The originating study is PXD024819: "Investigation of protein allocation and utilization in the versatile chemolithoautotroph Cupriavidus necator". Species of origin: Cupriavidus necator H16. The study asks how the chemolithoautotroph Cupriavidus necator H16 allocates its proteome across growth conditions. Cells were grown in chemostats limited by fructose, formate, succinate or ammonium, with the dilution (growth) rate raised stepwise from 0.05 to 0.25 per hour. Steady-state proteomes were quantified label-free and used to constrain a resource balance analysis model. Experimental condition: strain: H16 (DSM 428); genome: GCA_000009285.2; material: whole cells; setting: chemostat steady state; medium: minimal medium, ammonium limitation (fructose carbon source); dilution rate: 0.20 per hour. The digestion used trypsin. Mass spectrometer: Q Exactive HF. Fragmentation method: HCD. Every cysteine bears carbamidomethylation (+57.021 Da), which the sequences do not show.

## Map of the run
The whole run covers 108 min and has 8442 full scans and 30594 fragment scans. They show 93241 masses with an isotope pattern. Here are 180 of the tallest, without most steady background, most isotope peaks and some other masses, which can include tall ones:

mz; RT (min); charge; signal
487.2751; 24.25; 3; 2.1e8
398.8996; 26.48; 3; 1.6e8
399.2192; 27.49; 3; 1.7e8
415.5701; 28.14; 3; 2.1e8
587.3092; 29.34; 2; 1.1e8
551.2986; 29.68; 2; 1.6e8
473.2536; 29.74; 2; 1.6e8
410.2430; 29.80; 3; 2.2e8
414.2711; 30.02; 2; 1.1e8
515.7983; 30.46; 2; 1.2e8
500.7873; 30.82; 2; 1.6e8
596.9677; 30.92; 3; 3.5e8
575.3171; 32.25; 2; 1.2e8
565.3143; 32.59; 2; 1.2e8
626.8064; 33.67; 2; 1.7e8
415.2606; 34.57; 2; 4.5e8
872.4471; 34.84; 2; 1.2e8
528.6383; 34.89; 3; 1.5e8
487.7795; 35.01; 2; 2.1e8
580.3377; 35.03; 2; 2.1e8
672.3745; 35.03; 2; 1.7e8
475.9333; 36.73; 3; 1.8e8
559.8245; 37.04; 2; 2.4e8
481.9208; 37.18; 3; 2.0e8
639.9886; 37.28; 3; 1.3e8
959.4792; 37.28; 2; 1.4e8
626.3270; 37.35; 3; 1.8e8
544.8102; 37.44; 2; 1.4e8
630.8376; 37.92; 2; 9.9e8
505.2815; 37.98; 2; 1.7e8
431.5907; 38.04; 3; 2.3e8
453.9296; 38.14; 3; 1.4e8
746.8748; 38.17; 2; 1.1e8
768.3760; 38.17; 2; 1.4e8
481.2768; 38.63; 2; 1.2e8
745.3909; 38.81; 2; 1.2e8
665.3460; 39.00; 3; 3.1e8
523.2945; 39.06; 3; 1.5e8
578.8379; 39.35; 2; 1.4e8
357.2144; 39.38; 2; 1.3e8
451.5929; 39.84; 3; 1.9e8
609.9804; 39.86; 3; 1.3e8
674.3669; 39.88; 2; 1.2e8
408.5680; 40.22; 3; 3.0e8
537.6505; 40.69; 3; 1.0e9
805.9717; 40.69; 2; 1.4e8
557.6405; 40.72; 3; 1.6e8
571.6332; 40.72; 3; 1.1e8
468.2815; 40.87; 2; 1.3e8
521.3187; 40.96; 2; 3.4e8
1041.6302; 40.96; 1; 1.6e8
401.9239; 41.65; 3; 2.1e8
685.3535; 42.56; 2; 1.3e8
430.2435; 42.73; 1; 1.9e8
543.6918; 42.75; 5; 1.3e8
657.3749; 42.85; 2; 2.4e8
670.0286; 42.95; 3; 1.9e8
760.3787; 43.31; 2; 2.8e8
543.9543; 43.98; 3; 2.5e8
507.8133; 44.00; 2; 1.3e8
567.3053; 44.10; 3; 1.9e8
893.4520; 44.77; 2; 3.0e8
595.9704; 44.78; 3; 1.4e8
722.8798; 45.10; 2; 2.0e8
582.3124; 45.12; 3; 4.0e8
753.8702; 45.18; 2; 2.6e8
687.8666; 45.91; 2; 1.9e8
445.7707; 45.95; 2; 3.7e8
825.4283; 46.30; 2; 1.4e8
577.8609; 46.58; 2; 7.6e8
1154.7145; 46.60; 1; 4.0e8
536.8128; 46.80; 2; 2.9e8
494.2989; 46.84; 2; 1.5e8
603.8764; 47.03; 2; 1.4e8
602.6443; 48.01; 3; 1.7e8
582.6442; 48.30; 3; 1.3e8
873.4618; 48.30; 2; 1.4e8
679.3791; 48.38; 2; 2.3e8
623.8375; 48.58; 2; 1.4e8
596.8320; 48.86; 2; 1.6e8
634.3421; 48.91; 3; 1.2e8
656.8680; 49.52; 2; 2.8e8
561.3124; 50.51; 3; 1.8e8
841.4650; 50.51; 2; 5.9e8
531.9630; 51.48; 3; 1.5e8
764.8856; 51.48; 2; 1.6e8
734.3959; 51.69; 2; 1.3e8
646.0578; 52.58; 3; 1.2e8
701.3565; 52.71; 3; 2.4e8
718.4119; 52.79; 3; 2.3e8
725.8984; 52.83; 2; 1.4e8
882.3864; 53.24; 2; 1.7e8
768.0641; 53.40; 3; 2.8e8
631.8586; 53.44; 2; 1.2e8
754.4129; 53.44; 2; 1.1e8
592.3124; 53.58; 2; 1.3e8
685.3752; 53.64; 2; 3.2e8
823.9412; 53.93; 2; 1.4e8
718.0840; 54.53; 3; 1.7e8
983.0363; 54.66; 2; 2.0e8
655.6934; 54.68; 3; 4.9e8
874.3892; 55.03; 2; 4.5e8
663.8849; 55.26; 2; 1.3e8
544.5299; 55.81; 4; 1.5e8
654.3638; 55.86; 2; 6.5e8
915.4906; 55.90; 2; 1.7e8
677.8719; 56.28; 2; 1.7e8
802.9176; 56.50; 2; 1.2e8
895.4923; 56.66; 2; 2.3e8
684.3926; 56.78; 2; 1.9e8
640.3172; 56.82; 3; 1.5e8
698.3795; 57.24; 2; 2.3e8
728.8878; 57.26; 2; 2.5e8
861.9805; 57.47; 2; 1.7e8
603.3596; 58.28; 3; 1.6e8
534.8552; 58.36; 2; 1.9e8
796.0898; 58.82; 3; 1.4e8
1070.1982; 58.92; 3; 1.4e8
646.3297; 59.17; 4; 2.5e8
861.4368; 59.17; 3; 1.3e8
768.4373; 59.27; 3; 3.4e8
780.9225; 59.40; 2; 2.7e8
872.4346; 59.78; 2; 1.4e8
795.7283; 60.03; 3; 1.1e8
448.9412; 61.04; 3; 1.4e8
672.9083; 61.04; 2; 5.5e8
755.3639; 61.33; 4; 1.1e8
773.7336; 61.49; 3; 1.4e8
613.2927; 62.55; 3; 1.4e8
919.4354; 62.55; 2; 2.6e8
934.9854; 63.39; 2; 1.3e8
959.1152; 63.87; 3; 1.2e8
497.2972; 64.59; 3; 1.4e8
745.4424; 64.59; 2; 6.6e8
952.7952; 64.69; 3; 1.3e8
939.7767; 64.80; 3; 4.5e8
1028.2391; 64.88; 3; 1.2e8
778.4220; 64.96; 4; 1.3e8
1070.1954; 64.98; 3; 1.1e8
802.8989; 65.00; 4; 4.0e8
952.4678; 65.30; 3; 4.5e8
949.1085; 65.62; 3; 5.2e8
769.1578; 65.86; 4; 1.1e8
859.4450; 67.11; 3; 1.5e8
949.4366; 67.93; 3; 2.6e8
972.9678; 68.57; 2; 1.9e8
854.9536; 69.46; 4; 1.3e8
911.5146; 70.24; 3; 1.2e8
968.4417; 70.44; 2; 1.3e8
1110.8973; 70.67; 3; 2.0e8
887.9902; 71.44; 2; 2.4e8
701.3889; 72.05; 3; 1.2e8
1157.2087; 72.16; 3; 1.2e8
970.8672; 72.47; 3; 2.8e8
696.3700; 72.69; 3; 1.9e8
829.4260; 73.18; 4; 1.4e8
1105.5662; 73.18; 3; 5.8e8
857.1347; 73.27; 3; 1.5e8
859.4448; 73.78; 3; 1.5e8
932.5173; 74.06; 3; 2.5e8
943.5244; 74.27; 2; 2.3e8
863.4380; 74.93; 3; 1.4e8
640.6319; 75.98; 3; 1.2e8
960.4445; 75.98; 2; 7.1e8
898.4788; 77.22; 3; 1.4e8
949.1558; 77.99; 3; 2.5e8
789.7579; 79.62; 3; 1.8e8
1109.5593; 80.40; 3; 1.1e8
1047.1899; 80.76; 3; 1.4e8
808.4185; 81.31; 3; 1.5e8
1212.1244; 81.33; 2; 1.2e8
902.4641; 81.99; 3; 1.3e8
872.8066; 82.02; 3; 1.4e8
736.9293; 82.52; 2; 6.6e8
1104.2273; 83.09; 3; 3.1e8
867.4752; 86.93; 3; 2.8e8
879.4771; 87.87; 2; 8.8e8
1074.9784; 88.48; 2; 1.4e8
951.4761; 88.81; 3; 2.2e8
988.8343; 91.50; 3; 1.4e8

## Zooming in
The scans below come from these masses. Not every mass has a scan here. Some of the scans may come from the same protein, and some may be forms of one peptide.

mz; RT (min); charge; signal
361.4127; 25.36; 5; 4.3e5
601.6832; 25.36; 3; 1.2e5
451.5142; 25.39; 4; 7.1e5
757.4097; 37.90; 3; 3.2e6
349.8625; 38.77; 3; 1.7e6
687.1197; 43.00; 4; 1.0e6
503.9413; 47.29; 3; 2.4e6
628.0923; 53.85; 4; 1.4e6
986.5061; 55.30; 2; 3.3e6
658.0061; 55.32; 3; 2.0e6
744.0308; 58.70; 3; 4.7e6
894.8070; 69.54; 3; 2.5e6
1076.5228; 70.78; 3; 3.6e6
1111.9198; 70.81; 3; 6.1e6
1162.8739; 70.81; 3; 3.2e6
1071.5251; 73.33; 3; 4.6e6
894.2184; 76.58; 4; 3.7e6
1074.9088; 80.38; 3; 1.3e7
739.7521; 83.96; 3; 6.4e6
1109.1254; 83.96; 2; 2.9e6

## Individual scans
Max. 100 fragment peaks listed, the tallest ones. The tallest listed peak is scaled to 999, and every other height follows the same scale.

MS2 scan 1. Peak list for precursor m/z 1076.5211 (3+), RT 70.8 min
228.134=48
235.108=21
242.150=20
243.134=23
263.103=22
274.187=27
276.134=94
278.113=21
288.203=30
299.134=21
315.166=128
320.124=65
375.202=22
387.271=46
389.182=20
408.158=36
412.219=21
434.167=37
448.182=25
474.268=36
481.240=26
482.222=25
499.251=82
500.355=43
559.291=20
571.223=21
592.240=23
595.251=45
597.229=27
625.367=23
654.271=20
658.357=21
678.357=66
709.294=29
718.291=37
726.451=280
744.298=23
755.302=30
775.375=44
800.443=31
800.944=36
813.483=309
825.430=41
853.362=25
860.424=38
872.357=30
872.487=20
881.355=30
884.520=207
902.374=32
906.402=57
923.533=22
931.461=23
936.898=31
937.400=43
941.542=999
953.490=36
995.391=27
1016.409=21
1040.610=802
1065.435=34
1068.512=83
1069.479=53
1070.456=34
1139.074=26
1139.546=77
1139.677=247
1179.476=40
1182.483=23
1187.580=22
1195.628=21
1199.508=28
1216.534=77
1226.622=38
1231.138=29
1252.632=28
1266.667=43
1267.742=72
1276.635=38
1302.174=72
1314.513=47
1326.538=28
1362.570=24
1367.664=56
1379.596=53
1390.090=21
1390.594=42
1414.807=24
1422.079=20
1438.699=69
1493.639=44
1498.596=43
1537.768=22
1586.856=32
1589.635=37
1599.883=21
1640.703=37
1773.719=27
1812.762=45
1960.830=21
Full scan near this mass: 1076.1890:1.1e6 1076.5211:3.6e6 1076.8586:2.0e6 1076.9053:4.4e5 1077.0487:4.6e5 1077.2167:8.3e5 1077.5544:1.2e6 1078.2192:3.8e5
Peak labels:
228.134	internal LN
235.108	internal DF-28
243.134	internal EI
263.103	internal DF
274.187	y2
276.134	internal FQ
278.113	internal YN
299.134	internal NPS
315.166	b3
320.124	internal FGD
375.202	internal FQV
387.271	y3
408.158	internal PYM(ox)
412.219	b4
434.167	internal NFGD
448.182	internal GDFQ
474.268	internal FQVV
481.240	b5-18
482.222	b5-17
499.251	b5
500.355	y4
571.223	internal PYM(ox)Y
592.240	internal PSPYM(ox)
625.367	y12-18(2+)
718.291	internal PYM(ox)YF
726.451	y6
755.302	internal PSPYM(ox)Y
813.483	y7
881.355	internal PYM(ox)YFY
884.520	y8
906.402	b8
923.533	y9-18
941.542	y9
1040.610	y10
1139.677	y11
1199.508	b10-17
1216.534	b10
1267.742	y12
1362.570	b11-17
1379.596	b11
1414.807	y13
1493.639	b12
1586.856	y15
1640.703	b13
1812.762	b15
Likeliest peptide: SLNPSPYM(ox)YFYNFGDFQVVGASPEILVR with an M+1 precursor (prob. 0.98)

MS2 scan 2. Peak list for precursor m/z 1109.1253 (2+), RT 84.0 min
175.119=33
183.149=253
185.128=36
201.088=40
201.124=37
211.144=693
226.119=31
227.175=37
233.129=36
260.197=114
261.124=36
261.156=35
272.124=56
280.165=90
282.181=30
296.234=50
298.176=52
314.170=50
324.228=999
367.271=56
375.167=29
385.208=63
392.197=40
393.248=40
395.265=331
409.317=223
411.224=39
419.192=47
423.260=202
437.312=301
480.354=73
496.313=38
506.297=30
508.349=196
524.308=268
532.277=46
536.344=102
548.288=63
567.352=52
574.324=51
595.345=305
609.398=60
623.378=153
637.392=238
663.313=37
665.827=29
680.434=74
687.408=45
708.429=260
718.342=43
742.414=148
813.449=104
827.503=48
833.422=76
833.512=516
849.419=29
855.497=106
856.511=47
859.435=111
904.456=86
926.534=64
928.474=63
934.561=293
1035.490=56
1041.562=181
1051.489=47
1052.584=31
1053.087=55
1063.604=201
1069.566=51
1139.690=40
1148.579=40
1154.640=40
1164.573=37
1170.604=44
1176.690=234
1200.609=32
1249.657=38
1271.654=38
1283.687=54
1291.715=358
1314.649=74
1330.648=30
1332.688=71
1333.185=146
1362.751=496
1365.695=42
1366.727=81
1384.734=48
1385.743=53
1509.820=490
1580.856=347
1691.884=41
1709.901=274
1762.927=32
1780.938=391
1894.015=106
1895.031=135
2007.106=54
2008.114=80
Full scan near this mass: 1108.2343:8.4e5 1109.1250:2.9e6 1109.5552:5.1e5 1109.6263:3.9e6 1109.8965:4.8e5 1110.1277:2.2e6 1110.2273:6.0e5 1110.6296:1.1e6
Peak labels:
183.149	a2
185.128	internal IA
201.088	internal AE
201.124	internal LS
211.144	b2
227.175	internal LI
260.197	y2
272.124	internal AEA
280.165	internal PLS-18
296.234	a3
298.176	internal PLS
314.170	internal IAE
324.228	b3
385.208	internal IAEA
395.265	internal PLIA
409.317	a4
419.192	internal AEAF
423.260	y3
437.312	b4
480.354	a5
508.349	b5
524.308	internal PLIAE
536.344	y4
574.324	internal PLSLY
595.345	internal PLIAEA
609.398	a6
623.378	y5
637.392	b6
680.434	a7
687.408	internal PLSLYL
708.429	b7
827.503	a8
833.512	y7
855.497	b8
926.534	b9
934.561	y8
1041.562	b10
1052.584	y19(2+)
1053.087	y19(2+) 13C
1063.604	y9
1154.640	b11
1176.690	y10
1283.687	b12
1291.715	y11
1362.751	y12
1366.727	b13-18
1384.734	b13
1385.743	b13 13C
1509.820	y13
1580.856	y14
1691.884	y15-18
1709.901	y15
1762.927	y16-18
1780.938	y16
1894.015	y17
1895.031	y17 13C
2007.106	y18
2008.114	y18 13C
Likeliest peptide: IPLIAEAFADLETPLSLYLK (prob. 0.99)
Likely also present: IETRFPDPLM(ox)NPYLGFSALLMAGLDGVMNK (3+), giving y2 261.156, y3 392.197, y5 548.288, y6 663.313, y8 833.422, b7 859.435, y9 904.456, y10 1035.490, b9 1069.566, y11 1148.579, b11 1330.648

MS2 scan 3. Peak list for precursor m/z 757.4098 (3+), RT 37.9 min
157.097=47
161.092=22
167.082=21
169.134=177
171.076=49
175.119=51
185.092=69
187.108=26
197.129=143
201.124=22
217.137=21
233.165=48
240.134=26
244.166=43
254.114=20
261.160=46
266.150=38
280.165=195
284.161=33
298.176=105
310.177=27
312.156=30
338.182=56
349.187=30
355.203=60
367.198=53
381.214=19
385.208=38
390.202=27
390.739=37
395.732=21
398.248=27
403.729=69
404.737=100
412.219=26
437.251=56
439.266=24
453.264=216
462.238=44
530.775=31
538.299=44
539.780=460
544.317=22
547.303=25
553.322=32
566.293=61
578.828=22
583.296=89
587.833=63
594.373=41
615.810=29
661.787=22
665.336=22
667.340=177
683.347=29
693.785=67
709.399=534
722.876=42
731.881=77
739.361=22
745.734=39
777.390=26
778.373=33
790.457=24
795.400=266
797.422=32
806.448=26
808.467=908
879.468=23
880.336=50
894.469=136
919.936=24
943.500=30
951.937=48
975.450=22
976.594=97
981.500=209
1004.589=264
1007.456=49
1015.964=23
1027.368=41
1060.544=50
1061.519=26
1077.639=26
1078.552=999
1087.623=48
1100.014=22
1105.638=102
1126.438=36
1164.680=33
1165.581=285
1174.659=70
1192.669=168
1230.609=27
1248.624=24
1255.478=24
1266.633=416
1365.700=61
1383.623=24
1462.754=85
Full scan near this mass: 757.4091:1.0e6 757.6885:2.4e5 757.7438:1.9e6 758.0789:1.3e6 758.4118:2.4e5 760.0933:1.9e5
Peak labels:
157.097	internal SP-28
167.082	internal SP-18
169.134	internal PV-28
175.119	y1
185.092	internal SP
187.108	internal SV
197.129	internal PV
201.124	internal VT
266.150	internal PSV-18
280.165	internal PVT-18
284.161	internal PSV
298.176	internal PVT
312.156	internal PVD
338.182	y2
355.203	b6(2+)
385.208	internal PVTS
395.732	b7-18(2+)
398.248	b3
404.737	b7(2+)
412.219	internal PSVQ
437.251	y3
453.264	b8(2+)
530.775	y9-18(2+)
539.780	y9(2+)
544.317	b10-18(2+)
553.322	b10(2+)
566.293	y4
583.296	y10(2+)
587.833	b11-18(2+)
594.373	b5
667.340	y5
683.347	y12(2+)
709.399	b6
722.876	y13-18(2+)
731.881	y13(2+)
777.390	y6-18
778.373	y6-17
790.457	b7-18
795.400	y6
808.467	b7
894.469	y7
976.594	a9
981.500	y8
1004.589	b9
1060.544	y9-18
1061.519	y9-17
1077.639	a10
1078.552	y9
1087.623	b10-18
1105.638	b10
1164.680	a11
1165.581	y10
1174.659	b11-18
1192.669	b11
1248.624	y11-18
1266.633	y11
1365.700	y12
1462.754	y13
Likeliest peptide: LRQPVDVPVTSPSVQTEVYR (prob. 0.99)

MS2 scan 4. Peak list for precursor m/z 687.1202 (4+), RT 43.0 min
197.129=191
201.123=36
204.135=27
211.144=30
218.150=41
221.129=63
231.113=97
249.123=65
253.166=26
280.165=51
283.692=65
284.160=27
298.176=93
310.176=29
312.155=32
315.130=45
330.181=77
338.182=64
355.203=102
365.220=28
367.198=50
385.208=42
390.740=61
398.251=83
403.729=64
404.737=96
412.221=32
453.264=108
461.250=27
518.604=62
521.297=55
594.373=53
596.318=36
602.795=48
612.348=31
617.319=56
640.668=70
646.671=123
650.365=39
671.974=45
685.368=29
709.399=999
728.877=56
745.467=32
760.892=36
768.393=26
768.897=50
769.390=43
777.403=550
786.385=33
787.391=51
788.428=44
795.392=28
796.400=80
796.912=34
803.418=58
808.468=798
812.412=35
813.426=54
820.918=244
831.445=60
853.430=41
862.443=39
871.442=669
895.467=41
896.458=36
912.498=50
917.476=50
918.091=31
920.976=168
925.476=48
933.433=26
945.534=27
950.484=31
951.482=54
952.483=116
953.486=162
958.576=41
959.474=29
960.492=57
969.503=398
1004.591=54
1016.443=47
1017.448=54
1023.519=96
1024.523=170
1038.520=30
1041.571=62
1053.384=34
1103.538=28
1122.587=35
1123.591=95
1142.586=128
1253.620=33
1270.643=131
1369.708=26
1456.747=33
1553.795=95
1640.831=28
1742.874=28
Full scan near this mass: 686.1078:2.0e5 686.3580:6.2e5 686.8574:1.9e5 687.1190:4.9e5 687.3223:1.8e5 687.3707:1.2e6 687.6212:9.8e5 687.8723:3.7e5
Compared with scan 3, this peptide measures about 475.24 Da heavier. Shared peaks include that scan's b3, b5, b6, b6(2+), b7, b7(2+), b8(2+) and b9. Shifted by that mass: scan 3's y1 to 650.365 (y5 here), y2 to 813.426 (y6 here), y3 to 912.498 (y7 here), y5 to 1142.586 (y9 here), y6 to 1270.643 (y10 here).
Peak labels:
197.129	internal PV
201.123	y2-17
218.150	y2
253.166	b2-17
280.165	internal PVT-18
284.160	internal PSV
298.176	internal PVT
312.155	internal PVD
355.203	b6(2+)
365.220	y3
385.208	internal PVTS
398.251	b3
404.737	b7(2+)
412.221	internal PSVQ
453.264	b8(2+)
518.604	y13(3+)
594.373	b5
646.671	y17(3+)
650.365	y5
709.399	b6
728.877	y12(2+)
768.393	y13-18(2+)
777.403	y13(2+)
796.400	y6-17
808.468	b7
812.412	y14-17(2+)
813.426	y6
820.918	y14(2+)
862.443	y15-18(2+)
871.442	y15(2+)
895.467	y7-17
912.498	y7
920.976	y16(2+)
960.492	y17-18(2+)
969.503	y17(2+)
1004.591	b9
1023.519	y8-18
1142.586	y9
1253.620	y10-17
1270.643	y10
1369.708	y11
1456.747	y12
1553.795	y13
1640.831	y14
Likeliest peptide: LRQPVDVPVTSPSVQTEVYREFAK (prob. 0.99)

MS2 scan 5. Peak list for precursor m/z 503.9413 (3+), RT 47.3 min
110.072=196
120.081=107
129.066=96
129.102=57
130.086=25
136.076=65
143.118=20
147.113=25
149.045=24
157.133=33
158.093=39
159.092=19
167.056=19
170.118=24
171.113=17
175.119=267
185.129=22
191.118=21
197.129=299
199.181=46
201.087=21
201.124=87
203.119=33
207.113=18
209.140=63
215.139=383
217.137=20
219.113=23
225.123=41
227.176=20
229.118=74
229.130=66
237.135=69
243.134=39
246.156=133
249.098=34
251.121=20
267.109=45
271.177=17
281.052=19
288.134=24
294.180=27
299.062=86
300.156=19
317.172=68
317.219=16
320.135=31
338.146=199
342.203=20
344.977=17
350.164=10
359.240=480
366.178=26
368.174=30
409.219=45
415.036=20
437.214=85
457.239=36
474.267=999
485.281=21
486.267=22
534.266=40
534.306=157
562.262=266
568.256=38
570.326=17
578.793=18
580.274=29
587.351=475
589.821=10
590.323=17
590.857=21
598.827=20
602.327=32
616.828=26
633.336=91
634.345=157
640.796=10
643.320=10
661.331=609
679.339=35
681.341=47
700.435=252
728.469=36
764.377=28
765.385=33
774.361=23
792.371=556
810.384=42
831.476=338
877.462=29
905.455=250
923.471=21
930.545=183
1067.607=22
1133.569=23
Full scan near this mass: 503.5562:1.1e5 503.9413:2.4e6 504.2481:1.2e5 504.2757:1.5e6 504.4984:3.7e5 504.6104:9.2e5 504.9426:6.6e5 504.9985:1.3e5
Peak labels:
110.072	imm. H
157.133	internal IA-28
158.093	y1-17
175.119	y1
185.129	internal IA
199.181	internal LI-28
201.087	internal AE
201.124	internal ID-28
209.140	internal HV-28
215.139	a2
225.123	b2-18
227.176	internal LI
229.118	internal ID
229.130	y2-17
237.135	internal HV
243.134	b2
246.156	y2
249.098	internal EH-18
267.109	internal EH
294.180	y5(2+)
300.156	internal DLA
320.135	internal AEH-18
338.146	internal AEH
342.203	internal LID
359.240	y3
366.178	internal EHV
368.174	internal HVM
437.214	internal AEHV
457.239	y4-17
474.267	y4
534.306	y9(2+)
562.262	b5-18
570.326	y5-17
580.274	b5
587.351	y5
589.821	y10-18(2+)
598.827	y10(2+)
634.345	y11(2+)
661.331	b6-18
679.339	b6
700.435	y6
792.371	b7-18
810.384	b7
831.476	y7
905.455	b8-18
923.471	b8
930.545	y8
1067.607	y9
1133.569	b10-18
Likeliest peptide: EIAEHVMLIDLAR (prob. 0.99)

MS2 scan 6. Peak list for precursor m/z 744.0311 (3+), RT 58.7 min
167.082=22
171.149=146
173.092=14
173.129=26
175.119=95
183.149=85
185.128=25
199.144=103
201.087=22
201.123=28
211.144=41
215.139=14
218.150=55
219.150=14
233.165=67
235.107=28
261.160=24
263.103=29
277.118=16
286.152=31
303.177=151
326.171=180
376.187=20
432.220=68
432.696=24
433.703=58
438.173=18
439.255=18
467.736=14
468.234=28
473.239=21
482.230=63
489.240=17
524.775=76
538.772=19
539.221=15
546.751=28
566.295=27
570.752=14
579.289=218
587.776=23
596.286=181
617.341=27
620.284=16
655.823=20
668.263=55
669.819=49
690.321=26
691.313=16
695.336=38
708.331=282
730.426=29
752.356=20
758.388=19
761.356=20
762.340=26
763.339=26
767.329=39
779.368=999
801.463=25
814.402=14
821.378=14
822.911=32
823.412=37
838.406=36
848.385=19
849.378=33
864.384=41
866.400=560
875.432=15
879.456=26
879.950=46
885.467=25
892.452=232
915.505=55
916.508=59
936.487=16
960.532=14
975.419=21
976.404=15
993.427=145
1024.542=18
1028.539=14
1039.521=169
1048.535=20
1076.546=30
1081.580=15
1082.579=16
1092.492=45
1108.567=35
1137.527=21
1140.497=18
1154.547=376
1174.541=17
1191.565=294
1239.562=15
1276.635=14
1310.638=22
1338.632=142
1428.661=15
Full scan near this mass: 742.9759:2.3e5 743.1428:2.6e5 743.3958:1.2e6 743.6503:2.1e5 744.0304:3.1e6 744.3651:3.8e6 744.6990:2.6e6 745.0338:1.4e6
Peak labels:
171.149	a2
173.092	internal AE-28
175.119	y1
183.149	internal PL-28
185.128	internal IA
199.144	b2
201.087	internal AE
211.144	internal PL
233.165	internal FI-28
235.107	internal DF-28
261.160	internal FI
263.103	internal DF
277.118	internal EF
286.152	y2-17
303.177	y2
326.171	internal PLD
376.187	internal LDF
432.220	y3
433.703	b8(2+)
438.173	internal HEGN
473.239	internal PLDF
482.230	b9(2+)
538.772	b10(2+)
566.295	b5
579.289	y4
587.776	b11-17(2+)
596.286	b11(2+)
669.819	b12(2+)
690.321	y5-18
695.336	b6
708.331	y5
752.356	b7
761.356	y6-18
762.340	y6-17
779.368	y6
838.406	a8
848.385	b8-18
849.378	b8-17
866.400	b8
875.432	y7-17
892.452	y7
1039.521	y8
1076.546	b10
1137.527	y9-17
1154.547	y9
1174.541	b11-17
1191.565	b11
1310.638	a12
1338.632	b12
Likeliest peptide: VVETHEGNPLDFIAEFEQR (prob. 0.99)

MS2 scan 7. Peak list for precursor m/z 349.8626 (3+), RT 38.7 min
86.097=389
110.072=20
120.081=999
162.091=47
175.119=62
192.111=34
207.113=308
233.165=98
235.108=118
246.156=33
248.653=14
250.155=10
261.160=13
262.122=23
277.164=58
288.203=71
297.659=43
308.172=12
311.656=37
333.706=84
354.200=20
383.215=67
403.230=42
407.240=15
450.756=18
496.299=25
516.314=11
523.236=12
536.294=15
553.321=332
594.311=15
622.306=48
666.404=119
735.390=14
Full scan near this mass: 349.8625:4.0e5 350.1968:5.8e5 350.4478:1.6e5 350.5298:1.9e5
Peak labels:
86.097	imm. L/I
110.072	imm. H
120.081	imm. F
175.119	y1
192.111	y3(2+)
207.113	a2
233.165	internal FI-28
235.108	b2
246.156	y2
248.653	y4(2+)
261.160	internal FI
277.164	y5(2+)
308.172	internal GLH
333.706	y6(2+)
383.215	y3
407.240	y7(2+)
450.756	y8(2+)
496.299	y4
536.294	y5-17
553.321	y5
666.404	y6
Likeliest peptide: FSFIGLHAR (prob. 0.99)

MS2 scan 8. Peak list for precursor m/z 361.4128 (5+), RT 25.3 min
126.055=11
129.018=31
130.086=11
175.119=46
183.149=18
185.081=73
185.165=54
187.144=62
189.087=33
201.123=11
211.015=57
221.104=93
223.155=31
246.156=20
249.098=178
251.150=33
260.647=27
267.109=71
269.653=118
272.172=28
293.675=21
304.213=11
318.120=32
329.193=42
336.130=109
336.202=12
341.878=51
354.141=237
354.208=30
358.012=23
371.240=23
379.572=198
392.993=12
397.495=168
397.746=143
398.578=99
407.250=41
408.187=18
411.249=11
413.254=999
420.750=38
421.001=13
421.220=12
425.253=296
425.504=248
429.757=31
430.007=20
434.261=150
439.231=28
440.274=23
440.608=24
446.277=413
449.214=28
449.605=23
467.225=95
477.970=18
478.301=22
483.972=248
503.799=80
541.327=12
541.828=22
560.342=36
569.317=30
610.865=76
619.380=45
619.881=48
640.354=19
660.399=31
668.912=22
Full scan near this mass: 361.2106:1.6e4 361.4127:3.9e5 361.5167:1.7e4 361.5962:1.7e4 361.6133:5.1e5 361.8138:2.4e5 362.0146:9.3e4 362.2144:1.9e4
Peak labels:
175.119	y1
189.087	a2
201.123	internal VT
223.155	internal HI-28
249.098	internal EH-18
251.150	internal HI
267.109	internal EH
272.172	y2
293.675	y5(2+)
329.193	y6(2+)
336.130	b3-18
341.878	y9(3+)
354.141	b3
358.012	parent-17(5+)
371.240	internal TIR
379.572	y10(3+)
411.249	y3-17
413.254	y11(3+)
425.253	y8-18(2+)
434.261	y8(2+)
439.231	a4
446.277	y12(3+)
449.214	b4-18
467.225	b4
483.972	y13(3+)
503.799	y9-17(2+)
560.342	y10-17(2+)
569.317	y5-17
610.865	y11-17(2+)
619.380	y11(2+)
619.881	y11(2+) 13C
640.354	y6-17
660.399	y12-17(2+)
668.912	y12(2+)
Likeliest peptide: SEHIVTIRPLAGTRPR (prob. 0.99)

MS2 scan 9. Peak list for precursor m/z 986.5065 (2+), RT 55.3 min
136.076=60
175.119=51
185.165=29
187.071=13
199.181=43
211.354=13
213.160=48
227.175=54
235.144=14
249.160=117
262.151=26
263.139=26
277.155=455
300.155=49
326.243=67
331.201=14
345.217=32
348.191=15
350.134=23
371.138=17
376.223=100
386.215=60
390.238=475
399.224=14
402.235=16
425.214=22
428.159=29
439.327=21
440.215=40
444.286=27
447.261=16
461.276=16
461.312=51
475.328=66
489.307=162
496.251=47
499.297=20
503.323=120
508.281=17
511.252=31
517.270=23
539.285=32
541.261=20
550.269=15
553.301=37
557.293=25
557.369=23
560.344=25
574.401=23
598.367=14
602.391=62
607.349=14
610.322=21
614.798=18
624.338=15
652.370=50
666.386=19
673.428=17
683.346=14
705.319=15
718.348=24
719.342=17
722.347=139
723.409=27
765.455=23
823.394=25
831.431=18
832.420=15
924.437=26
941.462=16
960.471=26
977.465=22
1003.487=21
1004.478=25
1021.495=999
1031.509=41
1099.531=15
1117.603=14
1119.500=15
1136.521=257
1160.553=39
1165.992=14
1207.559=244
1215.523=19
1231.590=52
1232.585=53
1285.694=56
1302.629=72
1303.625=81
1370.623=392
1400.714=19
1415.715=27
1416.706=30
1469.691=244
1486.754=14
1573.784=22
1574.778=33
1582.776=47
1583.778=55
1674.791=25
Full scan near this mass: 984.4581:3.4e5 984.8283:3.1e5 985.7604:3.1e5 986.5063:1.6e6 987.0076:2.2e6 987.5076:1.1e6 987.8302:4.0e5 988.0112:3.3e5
Peak labels:
136.076	imm. Y
175.119	y1
185.165	internal IV-28
187.071	internal AD
199.181	internal LI-28
213.160	internal IV
227.175	internal LI
235.144	internal VY-28
249.160	a2
262.151	y2
263.139	internal VY
277.155	b2
300.155	internal PTT
326.243	internal LIV
350.134	internal YAD
376.223	internal IVY
390.238	b3
425.214	y3
447.261	internal IVYA
475.328	a4
489.307	internal YLIV
496.251	y4
503.323	b4
511.252	y9(2+)
602.391	b5
705.319	y6-17
722.347	y6
765.455	b6
823.394	y7
924.437	y8
1003.487	y9-18
1021.495	y9
1119.500	y10-17
1136.521	y10
1207.559	y11
1370.623	y12
1469.691	y13
1582.776	y14
1583.778	y14 13C
Likeliest peptide: LYLIVYADPTTPEAYSR (prob. 0.99)

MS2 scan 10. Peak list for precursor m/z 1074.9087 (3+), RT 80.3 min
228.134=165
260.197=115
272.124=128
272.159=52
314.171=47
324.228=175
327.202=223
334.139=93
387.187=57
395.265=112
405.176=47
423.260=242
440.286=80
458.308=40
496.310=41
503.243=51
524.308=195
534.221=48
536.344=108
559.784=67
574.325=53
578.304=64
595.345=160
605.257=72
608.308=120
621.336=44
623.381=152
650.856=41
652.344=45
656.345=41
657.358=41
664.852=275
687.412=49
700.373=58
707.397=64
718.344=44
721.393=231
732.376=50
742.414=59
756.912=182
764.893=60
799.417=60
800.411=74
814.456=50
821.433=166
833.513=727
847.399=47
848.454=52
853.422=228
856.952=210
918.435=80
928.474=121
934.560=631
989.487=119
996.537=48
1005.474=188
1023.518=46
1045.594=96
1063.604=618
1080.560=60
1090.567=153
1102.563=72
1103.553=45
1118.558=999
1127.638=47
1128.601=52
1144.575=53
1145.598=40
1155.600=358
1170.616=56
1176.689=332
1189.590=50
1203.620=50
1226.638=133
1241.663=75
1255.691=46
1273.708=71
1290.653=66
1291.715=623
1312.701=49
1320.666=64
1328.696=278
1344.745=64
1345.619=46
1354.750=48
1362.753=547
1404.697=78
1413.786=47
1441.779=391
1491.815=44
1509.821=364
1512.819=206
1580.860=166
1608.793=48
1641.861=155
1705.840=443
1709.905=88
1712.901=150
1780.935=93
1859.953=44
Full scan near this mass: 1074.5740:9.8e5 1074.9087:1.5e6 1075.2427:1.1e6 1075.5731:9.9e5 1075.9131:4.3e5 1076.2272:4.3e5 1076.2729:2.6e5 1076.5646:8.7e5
Peak labels:
260.197	y2
272.124	internal AEA
272.159	b3
314.171	internal IAE
324.228	internal IPL
334.139	internal FAD
387.187	b4
395.265	internal PLIA
405.176	internal AFAD
423.260	y3
503.243	b9(2+)
524.308	internal PLIAE
536.344	y4
559.784	b10(2+)
574.325	internal PLSLY
595.345	internal PLIAEA
608.308	b11(2+)
623.381	y5
656.345	b12-17(2+)
664.852	b12(2+)
687.412	internal PLSLYL
721.393	b13(2+)
756.912	b14(2+)
821.433	b15(2+)
833.513	y7
856.952	b16(2+)
934.560	y8
1005.474	b9
1023.518	b19(2+)
1045.594	y9-18
1063.604	y9
1090.567	a10
1118.558	b10
1144.575	b21(2+)
1176.689	y10
1273.708	y11-18
1291.715	y11
1328.696	b12
1344.745	y12-18
1362.753	y12
1413.786	a13
1441.779	b13
1491.815	y13-18
1509.821	y13
1512.819	b14
1580.860	y14
1641.861	b15
1709.905	y15
1712.901	b16
1780.935	y16
1859.953	b17
Likeliest peptide: SLADQGYNRIPLIAEAFADLETPLSLYLK with an M+1 precursor (prob. 0.99)

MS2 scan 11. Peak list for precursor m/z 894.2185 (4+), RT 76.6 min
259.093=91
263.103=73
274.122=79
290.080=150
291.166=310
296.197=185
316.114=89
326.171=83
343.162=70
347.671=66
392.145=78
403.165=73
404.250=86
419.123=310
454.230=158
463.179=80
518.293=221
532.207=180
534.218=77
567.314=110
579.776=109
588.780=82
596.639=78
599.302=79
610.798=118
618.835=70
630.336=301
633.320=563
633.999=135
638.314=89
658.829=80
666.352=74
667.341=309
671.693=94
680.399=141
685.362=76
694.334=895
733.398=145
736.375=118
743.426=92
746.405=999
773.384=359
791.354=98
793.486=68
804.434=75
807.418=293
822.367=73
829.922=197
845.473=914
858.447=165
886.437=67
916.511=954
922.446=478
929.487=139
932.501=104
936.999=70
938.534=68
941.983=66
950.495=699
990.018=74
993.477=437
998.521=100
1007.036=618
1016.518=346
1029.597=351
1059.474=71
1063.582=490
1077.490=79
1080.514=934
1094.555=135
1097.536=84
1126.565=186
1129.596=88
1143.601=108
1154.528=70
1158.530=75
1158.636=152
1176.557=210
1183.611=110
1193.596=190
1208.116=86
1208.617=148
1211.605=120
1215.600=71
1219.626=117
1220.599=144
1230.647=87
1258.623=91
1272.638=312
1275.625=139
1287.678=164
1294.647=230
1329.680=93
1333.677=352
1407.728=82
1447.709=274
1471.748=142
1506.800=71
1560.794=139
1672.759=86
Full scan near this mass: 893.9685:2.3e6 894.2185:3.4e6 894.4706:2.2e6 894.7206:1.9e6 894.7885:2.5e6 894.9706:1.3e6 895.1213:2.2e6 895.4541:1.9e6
Peak labels:
259.093	internal EE
274.122	internal LC
290.080	internal CE
291.166	y3
326.171	internal LPD
343.162	internal DLN
403.165	internal LCE
404.250	y4
419.123	internal CEE
454.230	internal PDIQ
518.293	y5
532.207	internal LCEE
567.314	internal PDIQL
610.798	b11(2+)
633.320	y6
633.999	b17(3+)
658.829	b12-17(2+)
666.352	b6
667.341	b12(2+)
671.693	b18(3+)
680.399	internal PDIQLL
746.405	y7
773.384	b14(2+)
829.922	b15(2+)
845.473	y8
916.511	y9
941.983	b17-17(2+)
950.495	b17(2+)
998.521	b18-17(2+)
1007.036	b18(2+)
1029.597	y10
1063.582	b19(2+)
1143.601	b20(2+)
1158.636	y11
1208.116	b21(2+)
1208.617	b21(2+) 13C
1220.599	b11
1272.638	b22(2+)
1287.678	y12
1333.677	b12
1447.709	y13
1560.794	y14
Likeliest peptide: LADTHKPDDLNLPDIQLLLCEELAVIDNLSGK with an M+1 precursor (prob. 0.99)

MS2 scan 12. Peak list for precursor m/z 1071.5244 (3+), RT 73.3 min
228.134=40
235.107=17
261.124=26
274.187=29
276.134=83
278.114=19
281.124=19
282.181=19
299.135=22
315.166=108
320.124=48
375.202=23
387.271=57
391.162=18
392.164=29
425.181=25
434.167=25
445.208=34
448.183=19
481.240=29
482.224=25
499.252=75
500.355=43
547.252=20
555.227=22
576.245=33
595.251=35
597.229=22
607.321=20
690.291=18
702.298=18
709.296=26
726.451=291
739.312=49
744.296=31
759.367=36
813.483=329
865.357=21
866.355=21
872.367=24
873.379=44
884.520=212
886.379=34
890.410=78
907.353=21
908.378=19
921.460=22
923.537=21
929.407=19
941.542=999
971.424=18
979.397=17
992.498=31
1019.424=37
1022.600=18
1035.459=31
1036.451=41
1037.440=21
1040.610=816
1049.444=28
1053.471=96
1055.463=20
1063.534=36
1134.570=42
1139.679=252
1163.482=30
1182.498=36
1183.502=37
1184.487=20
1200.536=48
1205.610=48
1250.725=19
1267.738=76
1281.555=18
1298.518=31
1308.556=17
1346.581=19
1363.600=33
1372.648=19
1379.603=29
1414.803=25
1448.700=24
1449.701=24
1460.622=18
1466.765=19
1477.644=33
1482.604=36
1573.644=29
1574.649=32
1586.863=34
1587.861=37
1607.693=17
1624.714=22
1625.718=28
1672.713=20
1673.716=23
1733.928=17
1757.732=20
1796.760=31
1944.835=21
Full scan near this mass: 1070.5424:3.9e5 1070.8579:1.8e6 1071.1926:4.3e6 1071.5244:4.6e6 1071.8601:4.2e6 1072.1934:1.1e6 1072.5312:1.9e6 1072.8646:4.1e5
Peak labels:
228.134	internal LN
261.124	internal PY
274.187	y2
276.134	internal FQ
278.114	internal YN
281.124	internal NPS-18
299.135	internal NPS
315.166	b3
320.124	internal FGD
375.202	internal FQV
387.271	y3
391.162	internal DFQ
392.164	internal PYM
425.181	internal FYN
434.167	internal NFGD
445.208	internal PSPY
448.183	internal GDFQ
481.240	b5-18
482.224	b5-17
499.252	b5
500.355	y4
555.227	internal PYMY
576.245	internal PSPYM
702.298	internal PYMYF
726.451	y6
739.312	internal PSPYMY
759.367	b7
813.483	y7
865.357	internal PYMYFY
866.355	internal PYMYFY 13C
873.379	b8-17
884.520	y8
890.410	b8
923.537	y9-18
941.542	y9
1022.600	y10-18
1035.459	b9-18
1036.451	b9-17
1040.610	y10
1053.471	b9
1139.679	y11
1200.536	b10
1267.738	y12
1346.581	b11-17
1363.600	b11
1414.803	y13
1448.700	y25(2+)
1460.622	b12-17
1477.644	b12
1586.863	y15
1587.861	y15 13C
1607.693	b13-17
1624.714	b13
1625.718	b13 13C
1733.928	y16
1796.760	b15
Likeliest peptide: SLNPSPYMYFYNFGDFQVVGASPEILVR with an M+2 precursor (prob. 0.99)

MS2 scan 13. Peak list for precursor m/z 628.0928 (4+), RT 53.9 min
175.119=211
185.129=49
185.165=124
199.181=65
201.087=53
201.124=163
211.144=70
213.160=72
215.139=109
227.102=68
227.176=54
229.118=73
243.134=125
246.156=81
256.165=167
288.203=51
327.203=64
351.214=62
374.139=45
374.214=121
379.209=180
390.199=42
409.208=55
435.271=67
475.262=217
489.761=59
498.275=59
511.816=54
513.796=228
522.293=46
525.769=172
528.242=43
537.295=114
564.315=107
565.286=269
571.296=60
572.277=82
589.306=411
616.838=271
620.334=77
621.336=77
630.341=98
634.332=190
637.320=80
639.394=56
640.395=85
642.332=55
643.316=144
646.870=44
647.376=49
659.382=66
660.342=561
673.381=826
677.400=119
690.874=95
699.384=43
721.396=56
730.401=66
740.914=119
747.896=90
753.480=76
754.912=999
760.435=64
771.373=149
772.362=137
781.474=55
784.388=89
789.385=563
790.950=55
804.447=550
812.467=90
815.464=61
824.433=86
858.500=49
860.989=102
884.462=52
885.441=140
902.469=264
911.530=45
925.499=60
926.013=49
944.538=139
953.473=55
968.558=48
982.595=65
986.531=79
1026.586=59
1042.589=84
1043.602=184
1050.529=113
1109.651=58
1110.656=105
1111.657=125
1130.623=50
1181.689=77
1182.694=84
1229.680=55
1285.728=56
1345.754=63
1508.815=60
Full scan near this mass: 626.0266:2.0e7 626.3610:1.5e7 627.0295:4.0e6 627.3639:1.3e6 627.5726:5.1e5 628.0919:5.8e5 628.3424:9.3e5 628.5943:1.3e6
Peak labels:
175.119	y1
185.165	internal VL-28
201.087	internal EA
211.144	internal PL
213.160	internal VL
215.139	internal LE-28
243.134	internal LE
246.156	y2
351.214	a4
374.214	y3
379.209	b4
475.262	y4
537.295	a5
565.286	b5
571.296	y5-18
572.277	y5-17
589.306	y5
616.838	b11(2+)
630.341	y11-18(2+)
642.332	y6-18
643.316	y6-17
660.342	y6
673.381	b12(2+)
754.912	b13(2+)
771.373	y7-18
772.362	y7-17
789.385	y7
804.447	b14(2+)
860.989	b15(2+)
884.462	y8-18
885.441	y8-17
902.469	y8
1345.754	b12
1508.815	b13
Likeliest peptide: VAAHWPGRPLFLYVLEANTQAR (prob. 0.99)

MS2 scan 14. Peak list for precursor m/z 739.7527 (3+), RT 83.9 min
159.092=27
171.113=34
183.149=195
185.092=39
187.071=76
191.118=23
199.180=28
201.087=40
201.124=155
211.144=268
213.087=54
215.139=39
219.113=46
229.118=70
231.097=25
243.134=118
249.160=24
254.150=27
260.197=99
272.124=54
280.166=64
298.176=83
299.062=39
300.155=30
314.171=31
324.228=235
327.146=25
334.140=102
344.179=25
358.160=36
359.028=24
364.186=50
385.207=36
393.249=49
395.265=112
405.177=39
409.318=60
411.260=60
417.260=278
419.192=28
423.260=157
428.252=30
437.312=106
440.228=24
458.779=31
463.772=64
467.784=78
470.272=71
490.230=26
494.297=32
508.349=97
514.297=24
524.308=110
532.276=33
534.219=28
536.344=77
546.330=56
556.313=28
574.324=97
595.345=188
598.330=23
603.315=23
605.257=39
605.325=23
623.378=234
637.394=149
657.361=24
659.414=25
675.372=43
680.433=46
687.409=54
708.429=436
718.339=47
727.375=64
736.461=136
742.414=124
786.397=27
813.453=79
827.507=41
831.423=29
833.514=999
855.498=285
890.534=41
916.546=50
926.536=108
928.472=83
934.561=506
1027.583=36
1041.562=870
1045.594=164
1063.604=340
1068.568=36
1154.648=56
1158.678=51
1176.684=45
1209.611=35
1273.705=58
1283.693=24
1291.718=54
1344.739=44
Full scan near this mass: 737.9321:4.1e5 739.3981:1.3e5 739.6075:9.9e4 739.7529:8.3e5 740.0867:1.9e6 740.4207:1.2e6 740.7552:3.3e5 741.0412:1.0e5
Same neutral mass as scan 2, at another charge and at about the same time. The peaks in common include scan 2's y3, y4, y5, y7, y8, y9, y10 and y11.
Peak labels:
183.149	a2
187.071	internal AD
191.118	internal AF-28
201.087	internal AE
201.124	internal LS
211.144	b2
213.087	internal ET-18
215.139	internal LE-28
219.113	internal AF
229.118	internal DL
231.097	internal ET
243.134	internal LE
260.197	y2
272.124	internal AEA
280.166	internal PLS-18
298.176	internal PLS
300.155	internal ADL
314.171	internal IAE
324.228	b3
334.140	internal FAD
344.179	internal LET
358.160	internal DLE
364.186	internal SLY
385.207	internal IAEA
395.265	internal PLIA
405.177	internal AFAD
409.318	a4
411.260	internal PLSL
417.260	y7(2+)
419.192	internal AEAF
423.260	y3
437.312	b4
458.779	y8-18(2+)
467.784	y8(2+)
508.349	b5
524.308	internal PLIAE
536.344	y4
574.324	internal PLSLY
595.345	internal PLIAEA
623.378	y5
637.394	b6
680.433	a7
687.409	internal PLSLYL
708.429	b7
736.461	y6
827.507	a8
833.514	y7
855.498	b8
916.546	y8-18
926.536	b9
934.561	y8
1041.562	b10
1045.594	y9-18
1063.604	y9
1154.648	b11
1158.678	y10-18
1176.684	y10
1273.705	y11-18
1283.693	b12
1291.718	y11
1344.739	y12-18
Likeliest peptide: IPLIAEAFADLETPLSLYLK (prob. 0.98)

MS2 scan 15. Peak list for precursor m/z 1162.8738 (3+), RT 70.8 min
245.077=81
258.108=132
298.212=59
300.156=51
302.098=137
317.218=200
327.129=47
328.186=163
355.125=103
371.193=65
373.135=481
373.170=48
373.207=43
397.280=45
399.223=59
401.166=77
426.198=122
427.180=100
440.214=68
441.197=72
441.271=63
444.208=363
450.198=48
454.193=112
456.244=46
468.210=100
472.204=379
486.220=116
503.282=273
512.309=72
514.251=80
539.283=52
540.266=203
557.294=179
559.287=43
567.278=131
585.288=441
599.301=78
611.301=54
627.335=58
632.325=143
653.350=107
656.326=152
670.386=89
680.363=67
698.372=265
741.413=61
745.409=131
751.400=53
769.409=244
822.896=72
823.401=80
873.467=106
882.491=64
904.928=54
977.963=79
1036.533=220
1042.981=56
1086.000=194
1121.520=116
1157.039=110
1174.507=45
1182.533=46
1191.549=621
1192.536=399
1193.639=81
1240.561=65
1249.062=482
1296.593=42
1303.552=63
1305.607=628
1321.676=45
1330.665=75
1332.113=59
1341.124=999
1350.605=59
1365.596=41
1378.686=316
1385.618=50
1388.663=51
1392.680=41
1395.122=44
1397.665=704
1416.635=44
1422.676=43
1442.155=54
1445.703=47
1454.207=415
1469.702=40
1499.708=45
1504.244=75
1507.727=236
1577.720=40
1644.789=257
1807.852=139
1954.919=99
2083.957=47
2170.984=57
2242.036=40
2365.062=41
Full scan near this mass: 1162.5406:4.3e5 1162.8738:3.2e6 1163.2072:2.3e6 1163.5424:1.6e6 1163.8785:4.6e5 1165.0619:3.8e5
Peak labels: no ion series assigned
Likeliest peptide: no peptide assigned

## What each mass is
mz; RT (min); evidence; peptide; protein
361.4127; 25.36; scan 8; SEHIVTIRPLAGTRPR; trpE
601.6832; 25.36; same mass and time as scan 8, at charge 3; SEHIVTIRPLAGTRPR; trpE
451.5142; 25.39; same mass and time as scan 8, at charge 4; SEHIVTIRPLAGTRPR; trpE
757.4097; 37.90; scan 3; LRQPVDVPVTSPSVQTEVYR; trpE
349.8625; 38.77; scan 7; FSFIGLHAR; trpE
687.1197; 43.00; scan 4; LRQPVDVPVTSPSVQTEVYREFAK; trpE
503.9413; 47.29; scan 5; EIAEHVMLIDLAR; trpE
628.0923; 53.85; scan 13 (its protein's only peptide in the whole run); VAAHWPGRPLFLYVLEANTQAR; GNAT family N-acetyltransferase (Q0K4Q4) (rests on one peptide)
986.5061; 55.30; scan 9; LYLIVYADPTTPEAYSR; trpE
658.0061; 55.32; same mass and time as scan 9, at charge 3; LYLIVYADPTTPEAYSR; trpE
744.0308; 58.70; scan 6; VVETHEGNPLDFIAEFEQR; trpE
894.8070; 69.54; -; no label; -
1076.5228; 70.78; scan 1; SLNPSPYM(ox)YFYNFGDFQVVGASPEILVR with an M+1 precursor; trpE
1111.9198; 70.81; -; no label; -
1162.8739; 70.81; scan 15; no label; -
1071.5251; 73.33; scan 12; SLNPSPYMYFYNFGDFQVVGASPEILVR with an M+2 precursor; trpE
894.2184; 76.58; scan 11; LADTHKPDDLNLPDIQLLLCEELAVIDNLSGK with an M+1 precursor; trpE
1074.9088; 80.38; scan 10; SLADQGYNRIPLIAEAFADLETPLSLYLK with an M+1 precursor; trpE
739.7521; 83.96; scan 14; IPLIAEAFADLETPLSLYLK; trpE
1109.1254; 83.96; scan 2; IPLIAEAFADLETPLSLYLK; trpE

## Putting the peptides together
- Scans 1, 2, 3, 4, 5, 6, 7, 8, 9, 10, 11, 12 and 14: 11 peptides of Anthranilate synthase component 1 (trpE, Q0K6I3). These scans cover residues 8-36, 62-70, 88-106, 138-186, 198-221, 266-293, 307-322 and 342-354 of its 505 residues.